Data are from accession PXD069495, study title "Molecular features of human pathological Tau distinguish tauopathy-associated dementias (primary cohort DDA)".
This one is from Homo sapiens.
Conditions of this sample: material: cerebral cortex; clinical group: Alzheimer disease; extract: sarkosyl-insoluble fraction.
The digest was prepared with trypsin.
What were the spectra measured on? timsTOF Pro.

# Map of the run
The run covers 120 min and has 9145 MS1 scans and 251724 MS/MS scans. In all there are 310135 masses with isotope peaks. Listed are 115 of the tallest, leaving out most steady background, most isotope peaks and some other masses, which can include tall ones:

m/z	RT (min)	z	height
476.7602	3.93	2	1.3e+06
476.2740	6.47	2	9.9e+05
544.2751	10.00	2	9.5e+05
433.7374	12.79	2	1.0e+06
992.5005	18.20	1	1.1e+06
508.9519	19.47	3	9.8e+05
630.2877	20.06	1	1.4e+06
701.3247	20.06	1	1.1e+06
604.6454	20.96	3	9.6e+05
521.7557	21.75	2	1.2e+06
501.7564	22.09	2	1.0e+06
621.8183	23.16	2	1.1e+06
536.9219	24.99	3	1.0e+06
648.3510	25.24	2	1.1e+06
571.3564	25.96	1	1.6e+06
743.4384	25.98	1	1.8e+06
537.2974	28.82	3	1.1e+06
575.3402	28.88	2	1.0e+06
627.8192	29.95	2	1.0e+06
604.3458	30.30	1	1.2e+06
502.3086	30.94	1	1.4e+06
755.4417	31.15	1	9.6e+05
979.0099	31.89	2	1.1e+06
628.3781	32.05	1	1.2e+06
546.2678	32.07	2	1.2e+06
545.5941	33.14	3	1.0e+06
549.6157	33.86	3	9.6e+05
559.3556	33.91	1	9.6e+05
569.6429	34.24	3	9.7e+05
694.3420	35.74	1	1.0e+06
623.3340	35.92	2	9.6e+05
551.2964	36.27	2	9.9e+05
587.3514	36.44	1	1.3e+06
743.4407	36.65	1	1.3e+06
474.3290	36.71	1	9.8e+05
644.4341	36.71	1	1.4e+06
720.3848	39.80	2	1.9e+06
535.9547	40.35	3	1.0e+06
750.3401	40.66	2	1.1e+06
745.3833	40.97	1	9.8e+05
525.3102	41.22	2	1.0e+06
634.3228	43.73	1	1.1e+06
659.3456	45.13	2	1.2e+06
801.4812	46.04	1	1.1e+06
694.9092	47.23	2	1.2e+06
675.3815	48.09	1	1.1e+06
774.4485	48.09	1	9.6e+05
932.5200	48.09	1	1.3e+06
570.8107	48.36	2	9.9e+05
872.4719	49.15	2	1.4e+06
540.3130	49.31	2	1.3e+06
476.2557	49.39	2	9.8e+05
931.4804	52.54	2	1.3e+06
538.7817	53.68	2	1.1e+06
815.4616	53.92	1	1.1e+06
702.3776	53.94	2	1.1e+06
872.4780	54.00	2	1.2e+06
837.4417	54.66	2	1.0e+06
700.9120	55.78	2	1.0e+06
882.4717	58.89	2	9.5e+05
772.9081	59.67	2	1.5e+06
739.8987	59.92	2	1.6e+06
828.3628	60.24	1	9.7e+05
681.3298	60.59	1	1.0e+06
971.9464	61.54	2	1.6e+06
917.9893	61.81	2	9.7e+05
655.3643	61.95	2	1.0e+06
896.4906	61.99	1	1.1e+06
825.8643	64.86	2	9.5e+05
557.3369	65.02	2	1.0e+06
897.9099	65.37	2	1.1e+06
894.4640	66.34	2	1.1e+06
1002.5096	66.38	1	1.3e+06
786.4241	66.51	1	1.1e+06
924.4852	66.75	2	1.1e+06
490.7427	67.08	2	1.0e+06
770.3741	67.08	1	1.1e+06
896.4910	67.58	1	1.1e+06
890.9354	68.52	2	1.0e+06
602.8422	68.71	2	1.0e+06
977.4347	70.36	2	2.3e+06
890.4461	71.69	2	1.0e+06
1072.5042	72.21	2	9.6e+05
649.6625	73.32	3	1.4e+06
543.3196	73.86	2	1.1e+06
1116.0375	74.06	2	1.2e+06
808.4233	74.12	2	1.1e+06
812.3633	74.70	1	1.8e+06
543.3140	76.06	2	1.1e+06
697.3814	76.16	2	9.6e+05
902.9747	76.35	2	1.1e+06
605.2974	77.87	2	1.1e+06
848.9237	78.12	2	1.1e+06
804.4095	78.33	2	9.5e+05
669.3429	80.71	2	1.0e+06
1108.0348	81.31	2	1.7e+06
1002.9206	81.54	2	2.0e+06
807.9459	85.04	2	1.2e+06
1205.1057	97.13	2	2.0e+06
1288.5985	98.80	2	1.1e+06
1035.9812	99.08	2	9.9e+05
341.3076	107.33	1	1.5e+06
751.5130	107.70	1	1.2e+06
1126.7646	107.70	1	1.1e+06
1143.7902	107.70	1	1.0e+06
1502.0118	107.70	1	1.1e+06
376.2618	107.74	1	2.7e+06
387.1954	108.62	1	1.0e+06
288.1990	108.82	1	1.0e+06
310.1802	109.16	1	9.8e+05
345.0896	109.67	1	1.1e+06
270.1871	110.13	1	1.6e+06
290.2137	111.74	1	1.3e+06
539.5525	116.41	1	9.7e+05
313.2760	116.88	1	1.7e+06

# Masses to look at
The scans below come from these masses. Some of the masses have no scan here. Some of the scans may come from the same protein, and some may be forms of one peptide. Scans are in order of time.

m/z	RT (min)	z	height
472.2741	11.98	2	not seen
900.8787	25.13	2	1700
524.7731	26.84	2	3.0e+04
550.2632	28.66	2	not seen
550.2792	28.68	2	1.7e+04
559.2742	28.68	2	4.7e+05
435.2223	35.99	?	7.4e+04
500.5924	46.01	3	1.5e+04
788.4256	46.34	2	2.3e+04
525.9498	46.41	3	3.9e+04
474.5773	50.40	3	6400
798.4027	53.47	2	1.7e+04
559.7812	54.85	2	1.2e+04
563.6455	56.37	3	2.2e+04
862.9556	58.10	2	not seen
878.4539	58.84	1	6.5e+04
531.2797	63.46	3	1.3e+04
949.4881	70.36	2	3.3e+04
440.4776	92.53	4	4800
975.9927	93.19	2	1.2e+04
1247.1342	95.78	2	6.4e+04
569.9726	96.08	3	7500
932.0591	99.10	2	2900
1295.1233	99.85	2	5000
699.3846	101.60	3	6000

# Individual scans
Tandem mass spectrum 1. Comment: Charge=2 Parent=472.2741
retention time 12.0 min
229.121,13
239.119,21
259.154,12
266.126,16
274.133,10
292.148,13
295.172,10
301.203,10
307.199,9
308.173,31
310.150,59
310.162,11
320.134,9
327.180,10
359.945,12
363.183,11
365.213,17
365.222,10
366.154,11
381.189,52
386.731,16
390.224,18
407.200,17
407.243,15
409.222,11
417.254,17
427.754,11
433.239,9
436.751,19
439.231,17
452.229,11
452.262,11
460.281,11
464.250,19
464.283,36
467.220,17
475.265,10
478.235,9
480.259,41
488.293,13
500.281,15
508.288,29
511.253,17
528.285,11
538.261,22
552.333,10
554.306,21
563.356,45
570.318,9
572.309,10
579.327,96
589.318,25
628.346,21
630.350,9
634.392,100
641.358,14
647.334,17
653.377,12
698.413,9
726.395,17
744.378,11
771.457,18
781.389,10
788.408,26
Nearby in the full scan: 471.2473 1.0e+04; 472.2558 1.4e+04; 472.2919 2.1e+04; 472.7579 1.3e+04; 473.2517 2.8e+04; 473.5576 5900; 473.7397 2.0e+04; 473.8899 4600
Ranked matches:
#1 ATHAVVFAK, 99%
Assignments: 308.173 -> internal HAV, 310.150 -> b3+, 363.183 -> b4-H2O+, 365.222 -> y3+, 381.189 -> b4+, 407.243 -> internal HAVV, 409.222 -> internal THAV, 427.754 -> y8-H2O++, 436.751 -> y8++, 452.262 -> a5+, 464.283 -> y4+, 480.259 -> b5+, 563.356 -> y5+, 579.327 -> b6+, 634.392 -> y6+, 726.395 -> b7+, 771.457 -> y7+

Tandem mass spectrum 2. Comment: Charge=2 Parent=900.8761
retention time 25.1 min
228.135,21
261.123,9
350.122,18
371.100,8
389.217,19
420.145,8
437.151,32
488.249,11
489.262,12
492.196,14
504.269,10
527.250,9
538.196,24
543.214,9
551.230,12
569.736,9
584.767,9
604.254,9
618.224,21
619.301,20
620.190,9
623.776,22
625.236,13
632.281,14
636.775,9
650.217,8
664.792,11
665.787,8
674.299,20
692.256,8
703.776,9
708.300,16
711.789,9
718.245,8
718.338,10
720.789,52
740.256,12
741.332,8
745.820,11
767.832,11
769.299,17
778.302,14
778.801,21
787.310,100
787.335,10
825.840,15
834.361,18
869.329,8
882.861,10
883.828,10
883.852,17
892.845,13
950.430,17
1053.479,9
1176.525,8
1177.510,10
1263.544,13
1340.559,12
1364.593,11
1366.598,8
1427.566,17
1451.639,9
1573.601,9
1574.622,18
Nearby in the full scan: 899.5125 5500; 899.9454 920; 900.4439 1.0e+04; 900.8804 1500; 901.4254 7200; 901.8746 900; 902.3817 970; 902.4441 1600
Ranked matches:
#1 LNPYKNDDTDSTSTDD, 99%
Assignments: 228.135 -> b2+, 261.123 -> internal PY, 350.122 -> y3+, 389.217 -> internal PYK, 437.151 -> y4+, 488.249 -> b4+, 538.196 -> y5+, 623.776 -> b11-NH3++, 625.236 -> y6+, 632.281 -> b11++, 674.299 -> b12-NH3++, 740.256 -> y7+, 767.832 -> b14-H2O++, 778.302 -> y14-H2O++, 778.801 -> y14-NH3++, 787.310 -> y14++, 825.840 -> b15-NH3++, 834.361 -> b15++, 1176.525 -> b10+, 1263.544 -> b11+, 1364.593 -> b12+, 1451.639 -> b13+, 1573.601 -> y14+

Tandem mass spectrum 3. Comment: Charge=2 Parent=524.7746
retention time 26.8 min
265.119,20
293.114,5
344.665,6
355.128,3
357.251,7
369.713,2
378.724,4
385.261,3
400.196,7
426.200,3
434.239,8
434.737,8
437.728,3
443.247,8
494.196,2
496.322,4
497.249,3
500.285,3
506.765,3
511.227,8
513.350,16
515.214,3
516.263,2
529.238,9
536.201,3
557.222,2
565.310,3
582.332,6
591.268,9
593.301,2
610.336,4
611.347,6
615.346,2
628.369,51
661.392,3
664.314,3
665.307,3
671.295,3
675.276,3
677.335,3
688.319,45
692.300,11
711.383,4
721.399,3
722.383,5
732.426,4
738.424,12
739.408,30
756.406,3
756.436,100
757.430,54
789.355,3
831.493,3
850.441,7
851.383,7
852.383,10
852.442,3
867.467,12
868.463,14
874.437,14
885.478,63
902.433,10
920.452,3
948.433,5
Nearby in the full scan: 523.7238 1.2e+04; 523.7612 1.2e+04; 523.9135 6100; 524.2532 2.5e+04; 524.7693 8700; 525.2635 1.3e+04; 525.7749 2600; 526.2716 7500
Ranked matches:
#1 YEQDRPLK, 99%
Assignments: 265.119 -> a2+, 293.114 -> b2+, 357.251 -> y3+, 369.713 -> y6-H2O++, 378.724 -> y6++, 400.196 -> internal QDR, 434.239 -> y7-H2O++, 434.737 -> y7-NH3++, 443.247 -> y7++, 496.322 -> y4-NH3+, 497.249 -> internal QDRP, 513.350 -> y4+, 516.263 -> parent-NH3++, 529.238 -> internal EQDR, 536.201 -> b4+, 611.347 -> y5-NH3+, 675.276 -> b5-NH3+, 692.300 -> b5+, 738.424 -> y6-H2O+, 739.408 -> y6-NH3+, 756.436 -> y6+, 789.355 -> b6+, 867.467 -> y7-H2O+, 868.463 -> y7-NH3+, 874.437 -> a7+, 885.478 -> y7+, 902.433 -> b7+

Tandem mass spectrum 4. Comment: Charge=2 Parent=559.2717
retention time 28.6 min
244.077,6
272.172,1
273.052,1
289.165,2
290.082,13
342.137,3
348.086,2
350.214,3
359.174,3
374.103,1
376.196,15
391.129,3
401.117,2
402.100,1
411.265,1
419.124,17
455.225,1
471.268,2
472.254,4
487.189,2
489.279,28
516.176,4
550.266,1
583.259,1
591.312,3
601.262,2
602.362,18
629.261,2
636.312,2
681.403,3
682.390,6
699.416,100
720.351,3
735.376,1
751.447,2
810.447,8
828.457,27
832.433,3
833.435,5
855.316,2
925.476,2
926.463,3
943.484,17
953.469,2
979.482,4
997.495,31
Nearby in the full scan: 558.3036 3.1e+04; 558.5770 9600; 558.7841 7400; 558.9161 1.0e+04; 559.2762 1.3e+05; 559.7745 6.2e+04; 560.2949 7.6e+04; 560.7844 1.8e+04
Ranked matches:
#1 C[+71.0371]DEPILSNR, 99%
Assignments: 289.165 -> y2+, 290.082 -> b2+, 350.214 -> y6++, 376.196 -> y3+, 391.129 -> a3+, 401.117 -> b3-H2O+, 419.124 -> b3+, 471.268 -> y4-H2O+, 489.279 -> y4+, 516.176 -> b4+, 550.266 -> parent-H2O++, 601.262 -> a5+, 602.362 -> y5+, 629.261 -> b5+, 681.403 -> y6-H2O+, 682.390 -> y6-NH3+, 699.416 -> y6+, 810.447 -> y7-H2O+, 828.457 -> y7+, 925.476 -> y8-H2O+, 926.463 -> y8-NH3+, 943.484 -> y8+

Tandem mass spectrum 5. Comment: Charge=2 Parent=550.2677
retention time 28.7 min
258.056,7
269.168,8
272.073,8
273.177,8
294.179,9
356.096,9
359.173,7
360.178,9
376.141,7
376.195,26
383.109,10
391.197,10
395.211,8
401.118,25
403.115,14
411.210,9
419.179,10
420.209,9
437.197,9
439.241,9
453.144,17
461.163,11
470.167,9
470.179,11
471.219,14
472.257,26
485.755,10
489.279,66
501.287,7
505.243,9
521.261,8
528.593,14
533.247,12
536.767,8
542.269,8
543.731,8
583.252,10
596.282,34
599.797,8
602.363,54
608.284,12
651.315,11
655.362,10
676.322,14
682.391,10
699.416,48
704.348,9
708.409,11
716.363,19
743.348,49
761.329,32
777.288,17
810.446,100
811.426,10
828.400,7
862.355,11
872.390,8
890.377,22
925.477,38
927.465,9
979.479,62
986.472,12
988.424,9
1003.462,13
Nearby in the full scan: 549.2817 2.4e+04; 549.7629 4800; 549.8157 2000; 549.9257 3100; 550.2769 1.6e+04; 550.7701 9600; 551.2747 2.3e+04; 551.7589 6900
Ranked matches:
#1 C[+71.0371]DE[-18.0106]PILSNR, 45%
#2 C[+71.0371]D[-18.0106]EPILSNR, 40%
The doubt is over which residue is modified.
Assignments, taking the likeliest candidate: 272.073 -> b2-H2O+, 376.195 -> y3+, 401.118 -> b3+, 472.257 -> y4-NH3+, 489.279 -> y4+, 602.363 -> y5+, 682.391 -> y6-NH3+, 699.416 -> y6+, 810.446 -> y7+, 925.477 -> y8+

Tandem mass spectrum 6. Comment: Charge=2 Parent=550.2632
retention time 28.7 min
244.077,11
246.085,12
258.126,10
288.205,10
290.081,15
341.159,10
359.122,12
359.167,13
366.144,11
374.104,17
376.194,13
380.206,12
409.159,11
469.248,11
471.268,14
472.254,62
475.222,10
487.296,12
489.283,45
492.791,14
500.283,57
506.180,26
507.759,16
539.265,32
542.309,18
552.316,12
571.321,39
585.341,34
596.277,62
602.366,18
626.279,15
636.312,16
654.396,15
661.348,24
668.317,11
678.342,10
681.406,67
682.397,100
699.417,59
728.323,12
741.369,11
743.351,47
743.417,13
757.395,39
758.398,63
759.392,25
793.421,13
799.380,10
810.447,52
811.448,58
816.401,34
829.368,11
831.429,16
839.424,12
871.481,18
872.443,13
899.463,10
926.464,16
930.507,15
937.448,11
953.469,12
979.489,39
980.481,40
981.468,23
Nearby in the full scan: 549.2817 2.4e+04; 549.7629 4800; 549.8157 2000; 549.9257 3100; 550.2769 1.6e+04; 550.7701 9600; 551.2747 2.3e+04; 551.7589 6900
Compared with scan 4, this peptide measures about 18.02 Da lighter. The peaks in common include that scan's b2+, y3+, y4+, y5+ and y6+. Shifted by that mass: scan 4's y7+ to 810.447.
Ranked matches:
#1 C[+71.0371]DE[-18.0106]PILSNR, 90%
Assignments: 290.081 -> b2+, 359.167 -> y3-NH3+, 376.194 -> y3+, 471.268 -> y4-H2O+, 472.254 -> y4-NH3+, 489.283 -> y4+, 585.341 -> y5-NH3+, 602.366 -> y5+, 681.406 -> y6-H2O+, 682.397 -> y6-NH3+, 699.417 -> y6+, 793.421 -> y7-NH3+, 810.447 -> y7+

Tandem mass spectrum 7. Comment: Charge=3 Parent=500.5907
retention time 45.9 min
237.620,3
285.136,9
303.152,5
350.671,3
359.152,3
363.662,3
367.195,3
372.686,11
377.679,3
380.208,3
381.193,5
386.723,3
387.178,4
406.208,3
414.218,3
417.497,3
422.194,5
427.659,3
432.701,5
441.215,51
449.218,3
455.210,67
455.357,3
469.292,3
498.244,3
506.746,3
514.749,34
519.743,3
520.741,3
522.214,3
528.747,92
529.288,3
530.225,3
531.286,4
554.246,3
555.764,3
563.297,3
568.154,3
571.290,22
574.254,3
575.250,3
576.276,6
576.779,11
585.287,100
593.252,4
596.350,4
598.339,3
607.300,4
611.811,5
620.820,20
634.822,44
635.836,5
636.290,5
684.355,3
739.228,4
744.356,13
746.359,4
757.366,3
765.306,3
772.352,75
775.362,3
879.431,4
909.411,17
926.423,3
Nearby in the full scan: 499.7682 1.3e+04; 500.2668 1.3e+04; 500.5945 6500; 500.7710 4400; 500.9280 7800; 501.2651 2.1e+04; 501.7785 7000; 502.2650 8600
Ranked matches:
#1 YREWHHFLVVN, 99%
Assignments: 285.136 -> internal HF, 377.679 -> b5-H2O++, 422.194 -> internal HHF, 449.218 -> b3+, 455.210 -> b6++, 519.743 -> b7-H2O++, 528.747 -> b7++, 576.276 -> b8-H2O++, 576.779 -> b8-NH3++, 585.287 -> b8++, 634.822 -> b9++, 684.355 -> b10++, 744.356 -> a5+, 772.352 -> b5+, 909.411 -> b6+

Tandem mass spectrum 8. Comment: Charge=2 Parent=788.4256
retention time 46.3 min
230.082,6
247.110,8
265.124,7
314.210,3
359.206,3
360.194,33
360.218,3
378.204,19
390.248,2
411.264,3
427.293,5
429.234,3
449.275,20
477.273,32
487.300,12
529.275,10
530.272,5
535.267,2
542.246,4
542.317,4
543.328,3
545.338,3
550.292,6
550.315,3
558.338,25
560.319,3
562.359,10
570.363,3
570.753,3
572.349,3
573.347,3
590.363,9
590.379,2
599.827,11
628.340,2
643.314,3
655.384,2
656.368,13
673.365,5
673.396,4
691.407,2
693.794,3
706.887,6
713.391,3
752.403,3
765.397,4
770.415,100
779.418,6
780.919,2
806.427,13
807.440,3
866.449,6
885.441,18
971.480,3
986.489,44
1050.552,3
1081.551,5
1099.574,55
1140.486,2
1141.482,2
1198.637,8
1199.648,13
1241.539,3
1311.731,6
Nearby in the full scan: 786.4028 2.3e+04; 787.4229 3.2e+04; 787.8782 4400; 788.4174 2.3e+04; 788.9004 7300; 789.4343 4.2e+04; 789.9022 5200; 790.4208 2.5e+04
Ranked matches:
#1 YTLVLTDPDAPSRK, 99%
Assignments: 247.110 -> b2-H2O+, 314.210 -> internal TLV, 360.194 -> b3-H2O+, 378.204 -> b3+, 390.248 -> y3+, 427.293 -> internal TLVL, 429.234 -> internal VLTD, 449.275 -> a4+, 477.273 -> b4+, 487.300 -> y4+, 550.292 -> y10++, 558.338 -> y5+, 562.359 -> a5+, 572.349 -> b5-H2O+, 590.363 -> b5+, 599.827 -> y11++, 656.368 -> y12++, 673.365 -> y6+, 673.396 -> b6-H2O+, 691.407 -> b6+, 706.887 -> y13++, 752.403 -> y7-H2O+, 770.415 -> y7+, 779.418 -> parent-H2O++, 806.427 -> b7+, 885.441 -> y8+, 986.489 -> y9+, 1081.551 -> y10-H2O+, 1099.574 -> y10+, 1198.637 -> y11+, 1311.731 -> y12+

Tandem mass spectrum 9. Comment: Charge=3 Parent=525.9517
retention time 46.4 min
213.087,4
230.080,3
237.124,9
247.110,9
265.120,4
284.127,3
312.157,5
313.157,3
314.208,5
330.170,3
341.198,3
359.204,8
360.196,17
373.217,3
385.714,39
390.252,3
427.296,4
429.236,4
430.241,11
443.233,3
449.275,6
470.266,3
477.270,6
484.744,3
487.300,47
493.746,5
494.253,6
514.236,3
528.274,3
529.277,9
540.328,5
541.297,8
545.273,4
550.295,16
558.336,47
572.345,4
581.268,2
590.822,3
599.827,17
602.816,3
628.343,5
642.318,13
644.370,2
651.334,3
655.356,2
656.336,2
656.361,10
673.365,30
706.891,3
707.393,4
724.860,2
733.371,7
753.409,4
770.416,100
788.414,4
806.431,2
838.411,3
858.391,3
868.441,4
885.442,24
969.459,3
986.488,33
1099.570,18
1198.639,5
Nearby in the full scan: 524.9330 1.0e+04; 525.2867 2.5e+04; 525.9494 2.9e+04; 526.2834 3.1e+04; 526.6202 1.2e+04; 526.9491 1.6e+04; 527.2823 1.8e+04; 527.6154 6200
Same neutral mass as scan 8, in a different charge state and at about the same time. Recurring here: scan 8's y8+, y9+, y10+, y10++, y11+, y11++, y12++ and y13++.
Ranked matches:
#1 YTLVLTDPDAPSRK, 99%
Assignments: 213.087 -> internal DP, 237.124 -> a2+, 247.110 -> b2-H2O+, 265.120 -> b2+, 284.127 -> internal PDA, 314.208 -> internal TLV, 360.196 -> b3-H2O+, 373.217 -> y3-NH3+, 385.714 -> y7++, 390.252 -> y3+, 429.236 -> internal VLTD, 443.233 -> y8++, 449.275 -> a4+, 470.266 -> y4-NH3+, 477.270 -> b4+, 484.744 -> y9-H2O++, 487.300 -> y4+, 493.746 -> y9++, 540.328 -> y5-H2O+, 550.295 -> y10++, 558.336 -> y5+, 572.345 -> b5-H2O+, 590.822 -> y11-H2O++, 599.827 -> y11++, 655.356 -> y6-H2O+, 656.336 -> y6-NH3+, 656.361 -> y12++, 673.365 -> y6+, 706.891 -> y13++, 707.393 -> y13++ iso1, 770.416 -> y7+, 788.414 -> b7-H2O+, 806.431 -> b7+, 885.442 -> y8+, 969.459 -> y9-NH3+, 986.488 -> y9+, 1099.570 -> y10+, 1198.639 -> y11+

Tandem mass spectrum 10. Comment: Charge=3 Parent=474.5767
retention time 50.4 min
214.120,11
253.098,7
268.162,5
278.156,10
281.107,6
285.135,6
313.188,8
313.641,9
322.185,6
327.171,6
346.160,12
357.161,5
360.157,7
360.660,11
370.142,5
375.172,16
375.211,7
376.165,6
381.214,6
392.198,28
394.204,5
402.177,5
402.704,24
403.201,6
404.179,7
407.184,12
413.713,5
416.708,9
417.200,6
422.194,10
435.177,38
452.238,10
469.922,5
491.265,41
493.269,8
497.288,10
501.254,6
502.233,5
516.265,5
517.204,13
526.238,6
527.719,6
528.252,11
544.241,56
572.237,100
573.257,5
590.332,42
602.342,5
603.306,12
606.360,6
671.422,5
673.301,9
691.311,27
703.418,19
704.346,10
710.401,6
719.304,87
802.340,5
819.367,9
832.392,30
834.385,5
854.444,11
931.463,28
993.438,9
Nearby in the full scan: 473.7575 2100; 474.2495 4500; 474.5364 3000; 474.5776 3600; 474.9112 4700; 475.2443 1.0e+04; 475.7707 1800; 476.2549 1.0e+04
Ranked matches:
#1 [-18.0106]-EWHHFLVVNMK, 75%
Assignments: 214.120 -> internal VN, 278.156 -> y2+, 285.135 -> internal HF, 313.188 -> internal VVN, 360.157 -> b5++, 375.172 -> y3-NH3+, 392.198 -> y3+, 407.184 -> a3+, 422.194 -> internal HHF, 435.177 -> b3+, 491.265 -> y4+, 497.288 -> internal HFLV, 544.241 -> a4+, 572.237 -> b4+, 590.332 -> y5+, 691.311 -> a5+, 703.418 -> y6+, 719.304 -> b5+, 832.392 -> b6+, 931.463 -> b7+

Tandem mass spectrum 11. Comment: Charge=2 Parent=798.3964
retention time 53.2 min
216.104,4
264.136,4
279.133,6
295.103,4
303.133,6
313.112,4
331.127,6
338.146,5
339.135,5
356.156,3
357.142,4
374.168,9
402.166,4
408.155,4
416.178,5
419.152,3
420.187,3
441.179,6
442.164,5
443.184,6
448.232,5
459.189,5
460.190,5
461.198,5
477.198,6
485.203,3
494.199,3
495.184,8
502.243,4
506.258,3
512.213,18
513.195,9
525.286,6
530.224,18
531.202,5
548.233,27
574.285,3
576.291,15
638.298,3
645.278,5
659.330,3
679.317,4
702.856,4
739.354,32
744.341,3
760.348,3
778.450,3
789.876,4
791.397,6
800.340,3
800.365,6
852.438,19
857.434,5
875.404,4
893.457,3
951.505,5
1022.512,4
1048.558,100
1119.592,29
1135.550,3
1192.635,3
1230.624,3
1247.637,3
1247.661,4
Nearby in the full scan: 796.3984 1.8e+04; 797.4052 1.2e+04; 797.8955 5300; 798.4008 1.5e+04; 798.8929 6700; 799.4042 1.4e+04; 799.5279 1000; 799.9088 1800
Ranked matches:
#1 SSSSQAPVIYQWSR, 99%
Assignments: 303.133 -> internal SSQ, 331.127 -> b4-H2O+, 374.168 -> internal SSQA, 448.232 -> y3+, 459.189 -> b5-H2O+, 477.198 -> b5+, 530.224 -> b6-H2O+, 531.202 -> b6-NH3+, 548.233 -> b6+, 576.291 -> y4+, 645.278 -> b7+, 659.330 -> y11-NH3++, 702.856 -> y12-NH3++, 739.354 -> y5+, 789.876 -> parent-NH3++, 852.438 -> y6+, 857.434 -> b9+, 951.505 -> y7+, 1048.558 -> y8+, 1119.592 -> y9+, 1230.624 -> y10-NH3+, 1247.661 -> y10+

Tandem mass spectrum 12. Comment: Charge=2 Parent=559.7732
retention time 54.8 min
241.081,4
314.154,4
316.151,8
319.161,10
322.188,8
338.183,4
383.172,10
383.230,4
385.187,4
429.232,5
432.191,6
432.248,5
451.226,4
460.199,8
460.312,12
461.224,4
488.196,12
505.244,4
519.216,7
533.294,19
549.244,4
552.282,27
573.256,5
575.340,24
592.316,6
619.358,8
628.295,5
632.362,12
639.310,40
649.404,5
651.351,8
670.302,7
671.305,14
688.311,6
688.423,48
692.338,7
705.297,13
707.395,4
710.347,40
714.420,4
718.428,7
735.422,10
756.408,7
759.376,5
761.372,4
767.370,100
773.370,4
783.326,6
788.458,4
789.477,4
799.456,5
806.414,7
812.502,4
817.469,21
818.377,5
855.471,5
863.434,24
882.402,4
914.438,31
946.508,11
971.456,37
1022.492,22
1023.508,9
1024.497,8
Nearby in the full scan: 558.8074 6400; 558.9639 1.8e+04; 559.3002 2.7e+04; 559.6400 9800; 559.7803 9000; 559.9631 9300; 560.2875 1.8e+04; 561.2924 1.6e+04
Ranked matches:
#1 FGFGASTEFR, 99%
Assignments: 322.188 -> y2+, 451.226 -> y3+, 549.244 -> b6-H2O+, 552.282 -> y4+, 639.310 -> y5+, 692.338 -> y6-H2O+, 710.347 -> y6+, 767.370 -> y7+, 914.438 -> y8+, 971.456 -> y9+

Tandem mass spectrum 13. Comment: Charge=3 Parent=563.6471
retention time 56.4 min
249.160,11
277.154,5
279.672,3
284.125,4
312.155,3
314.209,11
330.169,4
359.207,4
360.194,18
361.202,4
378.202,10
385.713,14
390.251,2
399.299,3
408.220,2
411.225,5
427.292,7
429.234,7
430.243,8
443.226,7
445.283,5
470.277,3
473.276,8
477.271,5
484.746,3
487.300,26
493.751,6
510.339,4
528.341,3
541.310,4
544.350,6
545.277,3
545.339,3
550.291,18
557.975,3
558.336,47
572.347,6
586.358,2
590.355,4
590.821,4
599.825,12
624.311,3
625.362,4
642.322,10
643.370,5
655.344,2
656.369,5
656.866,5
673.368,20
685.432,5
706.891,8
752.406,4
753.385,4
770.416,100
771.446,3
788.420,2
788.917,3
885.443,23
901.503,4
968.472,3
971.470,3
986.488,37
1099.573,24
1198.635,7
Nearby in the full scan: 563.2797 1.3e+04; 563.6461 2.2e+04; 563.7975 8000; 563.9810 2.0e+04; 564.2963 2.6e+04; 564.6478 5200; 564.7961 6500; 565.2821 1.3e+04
Against scan 8, the neutral mass is about 113.08 Da heavier. The peaks in common include scan 8's y8+, y9+, y10+, y10++, y11+, y11++, y12++ and y13++. Shifted by that mass: scan 8's b4+ to 590.355 (b5+ here).
Ranked matches:
#1 LYTLVLTDPDAPSRK, 99%
Assignments: 249.160 -> a2+, 277.154 -> b2+, 279.672 -> y5++, 284.125 -> internal PDA, 312.155 -> internal LTD-H2O, 314.209 -> internal TLV, 330.169 -> internal LTD, 360.194 -> b3-H2O+, 378.202 -> b3+, 385.713 -> y7++, 390.251 -> y3+, 427.292 -> internal TLVL, 429.234 -> internal VLTD, 443.226 -> y8++, 470.277 -> y4-NH3+, 473.276 -> b4-H2O+, 477.271 -> internal YTLV, 484.746 -> y9-H2O++, 487.300 -> y4+, 493.751 -> y9++, 541.310 -> y5-NH3+, 550.291 -> y10++, 557.975 -> parent-NH3+++, 558.336 -> y5+, 572.347 -> b5-H2O+, 590.355 -> b5+, 590.821 -> y11-H2O++, 599.825 -> y11++, 624.311 -> internal PDAPSR, 655.344 -> y6-H2O+, 656.369 -> y12++, 656.866 -> y12++ iso1, 673.368 -> y6+, 685.432 -> b6-H2O+, 706.891 -> y13++, 752.406 -> y7-H2O+, 753.385 -> y7-NH3+, 770.416 -> y7+, 788.420 -> y14++, 788.917 -> y14++ iso1, 885.443 -> y8+, 901.503 -> b8-H2O+, 968.472 -> y9-H2O+, 986.488 -> y9+, 1099.573 -> y10+, 1198.635 -> y11+

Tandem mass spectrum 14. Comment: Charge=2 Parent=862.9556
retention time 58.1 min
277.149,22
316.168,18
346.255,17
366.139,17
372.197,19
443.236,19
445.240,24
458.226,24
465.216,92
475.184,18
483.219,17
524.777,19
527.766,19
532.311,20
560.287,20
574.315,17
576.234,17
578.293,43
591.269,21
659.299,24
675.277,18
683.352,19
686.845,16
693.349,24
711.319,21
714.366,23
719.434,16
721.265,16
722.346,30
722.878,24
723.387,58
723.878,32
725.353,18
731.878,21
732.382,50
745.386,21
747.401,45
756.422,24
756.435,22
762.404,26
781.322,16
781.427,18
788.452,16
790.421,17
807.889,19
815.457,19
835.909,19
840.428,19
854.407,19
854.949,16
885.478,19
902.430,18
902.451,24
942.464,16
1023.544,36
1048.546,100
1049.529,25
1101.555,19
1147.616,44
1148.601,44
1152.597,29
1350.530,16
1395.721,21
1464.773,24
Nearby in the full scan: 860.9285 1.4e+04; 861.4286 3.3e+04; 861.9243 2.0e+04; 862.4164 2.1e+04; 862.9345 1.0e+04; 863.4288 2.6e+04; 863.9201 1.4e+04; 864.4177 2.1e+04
Relative to scan 3, the neutral mass is about 676.36 Da heavier. Recurring here: scan 3's y6+, y7+ and y7++.
Ranked matches:
#1 YVW[+15.9949]LVYEQDRPLK, 75%
Assignments: 443.236 -> y7++, 465.216 -> b3+, 524.777 -> y8++, 560.287 -> b4-H2O+, 574.315 -> y9++, 578.293 -> b4+, 722.878 -> y11-H2O++, 723.387 -> y11-NH3++, 731.878 -> y11++, 756.435 -> y6+, 781.427 -> y12++, 840.428 -> b6+, 885.478 -> y7+, 1048.546 -> y8+, 1147.616 -> y9+

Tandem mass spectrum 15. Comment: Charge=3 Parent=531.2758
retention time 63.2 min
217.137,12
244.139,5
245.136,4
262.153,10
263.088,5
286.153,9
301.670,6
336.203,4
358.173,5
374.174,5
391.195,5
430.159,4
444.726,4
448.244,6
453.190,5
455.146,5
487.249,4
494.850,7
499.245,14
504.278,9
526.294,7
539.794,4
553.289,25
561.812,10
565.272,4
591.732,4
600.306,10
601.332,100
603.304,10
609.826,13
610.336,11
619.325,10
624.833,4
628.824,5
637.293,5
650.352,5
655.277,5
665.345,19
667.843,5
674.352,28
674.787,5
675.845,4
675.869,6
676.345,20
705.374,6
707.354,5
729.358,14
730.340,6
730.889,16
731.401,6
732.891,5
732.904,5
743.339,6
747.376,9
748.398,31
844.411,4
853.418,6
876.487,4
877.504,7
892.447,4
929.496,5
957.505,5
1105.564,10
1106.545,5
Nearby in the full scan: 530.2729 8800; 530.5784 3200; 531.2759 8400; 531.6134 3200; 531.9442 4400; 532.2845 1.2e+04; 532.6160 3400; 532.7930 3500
Ranked matches:
#1 MLEIGGDKFPLESR, 99%
Assignments: 217.137 -> a2+, 244.139 -> y2-H2O+, 245.136 -> b2+, 262.153 -> y2+, 358.173 -> internal GGDK, 374.174 -> b3+, 391.195 -> y3+, 487.249 -> b4+, 504.278 -> y4+, 553.289 -> y10++, 601.332 -> y5+, 609.826 -> y11++, 665.345 -> y12-H2O++, 674.352 -> y12++, 730.889 -> y13++, 748.398 -> y6+, 844.411 -> b8+, 876.487 -> y7+, 1105.564 -> y10+

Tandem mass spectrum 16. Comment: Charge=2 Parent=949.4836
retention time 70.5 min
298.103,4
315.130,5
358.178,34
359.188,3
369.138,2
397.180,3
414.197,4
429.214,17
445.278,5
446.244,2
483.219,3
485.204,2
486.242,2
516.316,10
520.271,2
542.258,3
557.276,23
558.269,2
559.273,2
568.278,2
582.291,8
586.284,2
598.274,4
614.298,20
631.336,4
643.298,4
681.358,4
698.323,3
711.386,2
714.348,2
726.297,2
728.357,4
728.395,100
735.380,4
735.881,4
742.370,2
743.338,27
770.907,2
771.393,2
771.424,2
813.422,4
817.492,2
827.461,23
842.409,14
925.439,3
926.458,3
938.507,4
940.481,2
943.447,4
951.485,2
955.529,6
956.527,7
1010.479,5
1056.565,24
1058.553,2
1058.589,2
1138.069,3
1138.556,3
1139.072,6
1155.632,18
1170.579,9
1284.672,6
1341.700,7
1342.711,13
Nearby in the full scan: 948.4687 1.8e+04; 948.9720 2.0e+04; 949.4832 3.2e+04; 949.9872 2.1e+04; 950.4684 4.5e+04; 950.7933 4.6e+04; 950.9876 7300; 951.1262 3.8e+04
Ranked matches:
#1 [-17.0265]-QFVAQGEVTQVPDAQAVK, 99%
Assignments: 315.130 -> internal QGE, 358.178 -> b3+, 414.197 -> internal QGEV, 429.214 -> b4+, 445.278 -> y4+, 483.219 -> internal PDAQA, 516.316 -> y5+, 520.271 -> y10-NH3++, 557.276 -> b5+, 582.291 -> internal PDAQAV, 614.298 -> b6+, 631.336 -> y6+, 726.297 -> b7-NH3+, 728.395 -> y7+, 735.380 -> y14++, 735.881 -> y14++ iso1, 743.338 -> b7+, 770.907 -> y15++, 827.461 -> y8+, 842.409 -> b8+, 925.439 -> b9-H2O+, 938.507 -> y9-NH3+, 940.481 -> parent-H2O++, 943.447 -> b9+, 955.529 -> y9+, 956.527 -> y9+ iso1, 1056.565 -> y10+, 1155.632 -> y11+, 1170.579 -> b11+, 1284.672 -> y12+, 1341.700 -> y13+

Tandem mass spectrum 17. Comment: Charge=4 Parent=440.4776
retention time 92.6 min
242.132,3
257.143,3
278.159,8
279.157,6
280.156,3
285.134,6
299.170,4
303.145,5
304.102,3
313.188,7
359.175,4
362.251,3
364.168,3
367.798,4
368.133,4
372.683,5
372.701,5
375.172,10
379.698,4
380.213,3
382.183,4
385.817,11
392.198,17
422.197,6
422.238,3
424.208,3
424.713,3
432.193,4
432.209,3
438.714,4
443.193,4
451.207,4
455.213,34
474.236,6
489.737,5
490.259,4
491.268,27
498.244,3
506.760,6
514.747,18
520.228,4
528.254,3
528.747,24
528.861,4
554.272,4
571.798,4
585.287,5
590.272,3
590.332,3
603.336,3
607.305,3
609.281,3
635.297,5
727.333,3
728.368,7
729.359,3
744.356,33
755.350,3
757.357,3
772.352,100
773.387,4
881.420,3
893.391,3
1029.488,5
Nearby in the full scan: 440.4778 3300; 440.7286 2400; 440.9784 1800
Against scan 7, the neutral mass is about 259.13 Da heavier. Recurring here: that scan's b5+, b6++, b7++ and b8++.
Ranked matches:
#1 YREWHHFLVVNMK, 99%
Assignments: 257.143 -> internal HF-CO, 278.159 -> y2+, 285.134 -> internal HF, 303.145 -> b2-NH3+, 313.188 -> internal VVN, 375.172 -> y3-NH3+, 392.198 -> y3+, 422.197 -> internal HHF, 432.193 -> b3-NH3+, 455.213 -> b6++, 474.236 -> y4-NH3+, 491.268 -> y4+, 520.228 -> b7-NH3++, 528.747 -> b7++, 585.287 -> b8++, 590.332 -> y5+, 607.305 -> a4+, 635.297 -> b4+, 744.356 -> a5+, 772.352 -> b5+

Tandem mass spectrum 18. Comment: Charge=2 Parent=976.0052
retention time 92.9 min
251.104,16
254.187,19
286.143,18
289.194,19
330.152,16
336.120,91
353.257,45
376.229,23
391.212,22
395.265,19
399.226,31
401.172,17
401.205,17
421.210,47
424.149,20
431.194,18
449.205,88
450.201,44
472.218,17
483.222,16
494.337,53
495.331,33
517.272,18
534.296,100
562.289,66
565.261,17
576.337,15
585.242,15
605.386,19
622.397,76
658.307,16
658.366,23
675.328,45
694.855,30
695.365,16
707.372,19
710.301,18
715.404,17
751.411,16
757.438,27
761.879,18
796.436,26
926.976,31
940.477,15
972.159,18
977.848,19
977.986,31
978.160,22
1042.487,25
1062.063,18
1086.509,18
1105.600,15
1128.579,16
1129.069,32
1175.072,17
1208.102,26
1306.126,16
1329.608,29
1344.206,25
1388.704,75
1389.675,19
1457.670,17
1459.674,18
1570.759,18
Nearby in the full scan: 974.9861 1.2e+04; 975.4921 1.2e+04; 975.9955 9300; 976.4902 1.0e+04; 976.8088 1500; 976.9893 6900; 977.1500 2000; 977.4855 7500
Ranked matches:
#1 VPALIQC[+71.0371]LGMYDSSLAAK, 90%
Assignments: 494.337 -> b5+, 576.337 -> y6+, 622.397 -> b6+, 796.436 -> b7+, 1042.487 -> y10+, 1329.608 -> y12+, 1457.670 -> y13+, 1570.759 -> y14+

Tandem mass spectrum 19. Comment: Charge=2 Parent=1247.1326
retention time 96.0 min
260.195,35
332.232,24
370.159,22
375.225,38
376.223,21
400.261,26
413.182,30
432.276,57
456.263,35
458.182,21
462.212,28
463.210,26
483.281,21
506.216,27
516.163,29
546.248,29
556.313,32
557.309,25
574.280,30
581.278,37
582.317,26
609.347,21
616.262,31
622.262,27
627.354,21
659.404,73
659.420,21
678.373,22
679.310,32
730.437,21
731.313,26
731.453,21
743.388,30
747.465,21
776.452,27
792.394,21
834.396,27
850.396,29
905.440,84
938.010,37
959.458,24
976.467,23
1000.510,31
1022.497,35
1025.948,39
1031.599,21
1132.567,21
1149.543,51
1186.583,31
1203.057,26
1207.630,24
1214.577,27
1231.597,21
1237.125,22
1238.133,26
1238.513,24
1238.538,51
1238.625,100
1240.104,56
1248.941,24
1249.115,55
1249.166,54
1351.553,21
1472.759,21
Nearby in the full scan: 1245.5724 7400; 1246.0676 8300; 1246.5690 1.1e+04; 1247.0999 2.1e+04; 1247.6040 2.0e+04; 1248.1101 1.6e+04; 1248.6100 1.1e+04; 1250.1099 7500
Ranked matches:
#1 AGVLSQADYLNLVQC[+71.0371]ETLEDLK, 90%
Assignments: 260.195 -> y2+, 375.225 -> y3+, 556.313 -> b6+, 609.347 -> b7-H2O+, 627.354 -> b7+, 905.440 -> b9+, 1000.510 -> b10-H2O+, 1132.567 -> b11+, 1149.543 -> y9+, 1231.597 -> y10-NH3+, 1238.133 -> parent-H2O++, 1238.625 -> parent-NH3++, 1472.759 -> b14+

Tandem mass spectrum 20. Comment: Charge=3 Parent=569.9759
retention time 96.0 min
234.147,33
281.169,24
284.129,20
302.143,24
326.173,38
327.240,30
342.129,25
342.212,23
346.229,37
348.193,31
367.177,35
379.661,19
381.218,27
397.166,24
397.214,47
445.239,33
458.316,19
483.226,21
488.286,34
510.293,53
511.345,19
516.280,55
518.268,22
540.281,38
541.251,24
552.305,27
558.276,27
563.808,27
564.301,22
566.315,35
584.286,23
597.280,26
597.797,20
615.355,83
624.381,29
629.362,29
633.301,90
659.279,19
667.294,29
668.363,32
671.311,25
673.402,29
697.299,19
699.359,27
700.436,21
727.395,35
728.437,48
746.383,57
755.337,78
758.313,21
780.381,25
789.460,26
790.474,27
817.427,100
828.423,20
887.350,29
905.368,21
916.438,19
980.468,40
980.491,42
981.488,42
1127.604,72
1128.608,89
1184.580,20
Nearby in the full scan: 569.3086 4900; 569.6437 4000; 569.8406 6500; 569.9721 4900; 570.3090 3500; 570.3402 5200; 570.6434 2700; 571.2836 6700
Ranked matches:
#1 LPYLAAVYALDHFSK, 99%
Assignments: 234.147 -> y2+, 348.193 -> internal YLA, 381.218 -> y3+, 516.280 -> internal PYLAA, 518.268 -> y4+, 540.281 -> y9++, 564.301 -> parent-NH3+++, 615.355 -> internal PYLAAV, 629.362 -> b6+, 633.301 -> y5+, 728.437 -> b7+, 746.383 -> y6+, 817.427 -> y7+, 980.491 -> y8+, 981.488 -> y8+ iso1

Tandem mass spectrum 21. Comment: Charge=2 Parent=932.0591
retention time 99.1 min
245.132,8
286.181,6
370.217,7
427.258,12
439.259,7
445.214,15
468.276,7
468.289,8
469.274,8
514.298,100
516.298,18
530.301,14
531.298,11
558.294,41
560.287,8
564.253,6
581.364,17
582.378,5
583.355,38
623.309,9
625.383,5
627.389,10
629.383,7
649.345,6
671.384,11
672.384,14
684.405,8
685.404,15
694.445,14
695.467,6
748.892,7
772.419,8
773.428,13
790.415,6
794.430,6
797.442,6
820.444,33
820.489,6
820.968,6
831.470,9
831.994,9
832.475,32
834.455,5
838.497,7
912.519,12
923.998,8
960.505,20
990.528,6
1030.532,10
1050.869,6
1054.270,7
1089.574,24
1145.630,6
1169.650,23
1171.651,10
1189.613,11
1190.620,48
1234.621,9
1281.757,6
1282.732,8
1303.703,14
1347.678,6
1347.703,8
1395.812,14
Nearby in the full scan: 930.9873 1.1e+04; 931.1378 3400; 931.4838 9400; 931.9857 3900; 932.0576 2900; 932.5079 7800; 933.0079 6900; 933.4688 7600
Ranked matches:
#1 LSPAVLLSGLTEVPIPTR, 90%
Assignments: 468.276 -> b5+, 468.289 -> y4-H2O+, 469.274 -> y4-NH3+, 581.364 -> b6+, 583.355 -> y5+, 694.445 -> b7+, 794.430 -> y7-NH3+, 820.489 -> b9-H2O+, 831.994 -> y16++, 838.497 -> b9+, 912.519 -> y8+, 1169.650 -> y11+, 1282.732 -> y12+, 1395.812 -> y13+
Another precursor seems to contribute: MALELLTQEFGIPIER, 2+, precursor 930.50. Ions: 445.214 -> b4+, 514.298 -> y4+, 558.294 -> b5+, 684.405 -> y6+, 772.419 -> b7+, 831.470 -> y7+, 960.505 -> y8+, 1189.613 -> y10+

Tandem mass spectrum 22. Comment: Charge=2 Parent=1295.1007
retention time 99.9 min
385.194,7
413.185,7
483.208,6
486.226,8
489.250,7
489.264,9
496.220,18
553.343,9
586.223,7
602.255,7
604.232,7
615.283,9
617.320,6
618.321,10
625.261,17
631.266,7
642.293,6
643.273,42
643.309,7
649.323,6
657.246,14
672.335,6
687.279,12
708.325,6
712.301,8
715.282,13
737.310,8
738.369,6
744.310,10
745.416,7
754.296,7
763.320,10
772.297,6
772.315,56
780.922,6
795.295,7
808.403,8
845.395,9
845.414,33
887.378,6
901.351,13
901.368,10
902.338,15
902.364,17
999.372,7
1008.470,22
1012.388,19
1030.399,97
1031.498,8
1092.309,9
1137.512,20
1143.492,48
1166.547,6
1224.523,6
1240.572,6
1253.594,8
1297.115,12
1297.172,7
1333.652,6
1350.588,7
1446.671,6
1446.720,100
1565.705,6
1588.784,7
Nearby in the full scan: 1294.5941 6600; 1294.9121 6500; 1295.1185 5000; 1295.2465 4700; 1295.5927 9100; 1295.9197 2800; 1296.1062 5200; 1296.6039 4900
Ranked matches:
#1 [-17.0265]-QFGPTEEEEIPVLEYPMQQWR, 99%
Assignments: 413.185 -> b4+, 489.250 -> y3+, 496.220 -> b5-H2O+, 617.320 -> y4+, 625.261 -> b6-H2O+, 643.273 -> b6+, 715.282 -> internal PTEEEE, 754.296 -> b7-H2O+, 772.315 -> b7+, 845.414 -> y6+, 901.351 -> b8+, 1008.470 -> y7+, 1012.388 -> b9-H2O+, 1030.399 -> b9+, 1137.512 -> y8+, 1143.492 -> b10+, 1446.720 -> y11+

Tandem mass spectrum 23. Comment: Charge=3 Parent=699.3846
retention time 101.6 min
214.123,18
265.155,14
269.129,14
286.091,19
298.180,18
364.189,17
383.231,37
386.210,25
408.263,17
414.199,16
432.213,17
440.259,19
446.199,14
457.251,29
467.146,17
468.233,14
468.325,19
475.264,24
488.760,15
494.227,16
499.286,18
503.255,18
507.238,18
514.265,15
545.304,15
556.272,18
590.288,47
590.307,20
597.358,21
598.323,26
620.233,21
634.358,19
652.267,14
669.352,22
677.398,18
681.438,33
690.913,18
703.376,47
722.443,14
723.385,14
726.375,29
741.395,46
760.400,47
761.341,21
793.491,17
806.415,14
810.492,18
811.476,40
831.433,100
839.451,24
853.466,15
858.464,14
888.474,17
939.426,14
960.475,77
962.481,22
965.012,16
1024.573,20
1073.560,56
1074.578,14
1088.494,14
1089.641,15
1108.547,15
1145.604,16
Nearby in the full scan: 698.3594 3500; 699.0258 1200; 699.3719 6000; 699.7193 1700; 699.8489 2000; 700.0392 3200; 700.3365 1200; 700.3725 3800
Ranked matches:
#1 AAAEAALAAVLALEAGLSAEQR, 99%
Assignments: 214.123 -> b3+, 414.199 -> b5+, 432.213 -> y3+, 503.255 -> y4+, 590.288 -> y5+, 598.323 -> b7+, 669.352 -> b8+, 703.376 -> y6+, 741.395 -> y15-NH3++, 760.400 -> y7+, 831.433 -> y8+, 839.451 -> b10+, 960.475 -> y9+, 1073.560 -> y10+

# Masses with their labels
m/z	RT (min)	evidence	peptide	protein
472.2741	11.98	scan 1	ATHAVVFAK	ACOX3
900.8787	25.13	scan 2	LNPYKNDDTDSTSTDD	PPM1A
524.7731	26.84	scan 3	YEQDRPLK	PEBP1
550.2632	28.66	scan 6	C[+71.0371]DE[-18.0106]PILSNR	PEBP1
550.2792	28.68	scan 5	C[+71.0371]DE[-18.0106]PILSNR (site uncertain)	PEBP1
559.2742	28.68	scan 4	C[+71.0371]DEPILSNR	PEBP1
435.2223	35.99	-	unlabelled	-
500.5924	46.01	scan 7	YREWHHFLVVN	PEBP1
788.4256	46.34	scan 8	YTLVLTDPDAPSRK	PEBP1
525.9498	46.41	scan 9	YTLVLTDPDAPSRK	PEBP1
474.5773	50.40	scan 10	[-18.0106]-EWHHFLVVNMK (uncertain)	PEBP1, if the peptide is right
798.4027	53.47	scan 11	SSSSQAPVIYQWSR	LGI3
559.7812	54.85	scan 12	FGFGASTEFR	ANKRD29
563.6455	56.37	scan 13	LYTLVLTDPDAPSRK	PEBP1
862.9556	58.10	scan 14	YVW[+15.9949]LVYEQDRPLK (uncertain)	PEBP1, if the peptide is right
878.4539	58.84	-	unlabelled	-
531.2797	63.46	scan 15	MLEIGGDKFPLESR	SLC4A8
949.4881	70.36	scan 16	[-17.0265]-QFVAQGEVTQVPDAQAVK	LGI3
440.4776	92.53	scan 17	YREWHHFLVVNMK	PEBP1
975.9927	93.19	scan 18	VPALIQC[+71.0371]LGMYDSSLAAK	ACOX3
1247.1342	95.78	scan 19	AGVLSQADYLNLVQC[+71.0371]ETLEDLK	ATP6V0D1
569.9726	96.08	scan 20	LPYLAAVYALDHFSK	ACOX3
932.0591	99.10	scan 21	LSPAVLLSGLTEVPIPTR	SLC4A8
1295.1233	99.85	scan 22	[-17.0265]-QFGPTEEEEIPVLEYPMQQWR	ACOX3
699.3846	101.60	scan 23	AAAEAALAAVLALEAGLSAEQR	CARNS1

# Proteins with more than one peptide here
- Scans 1, 18, 20 and 22: 4 peptides of Peroxisomal acyl-coenzyme A oxidase 3 (ACOX3, O15254). These scans cover residues 103-120, 204-212, 335-355 and 357-371 of its 700 residues.
- Scans 3, 4, 5, 6, 7, 8, 9, 13 and 17: 6 peptides of Phosphatidylethanolamine-binding protein 1 (PEBP1, P30086). These scans cover residues 63-77, 81-93 and 125-141 of its 187 residues. Scans 10 and 14 may belong here too.
- Scans 11 and 16: 2 peptides of Leucine-rich repeat LGI family member 3 (LGI3, Q8N145). These scans cover residues 393-406 and 410-427 of its 548 residues.
- Scans 15 and 21: 2 peptides of Electroneutral sodium bicarbonate exchanger 1 (SLC4A8, Q2Y0W8). These scans cover residues 321-338 and 1032-1045 of its 1093 residues.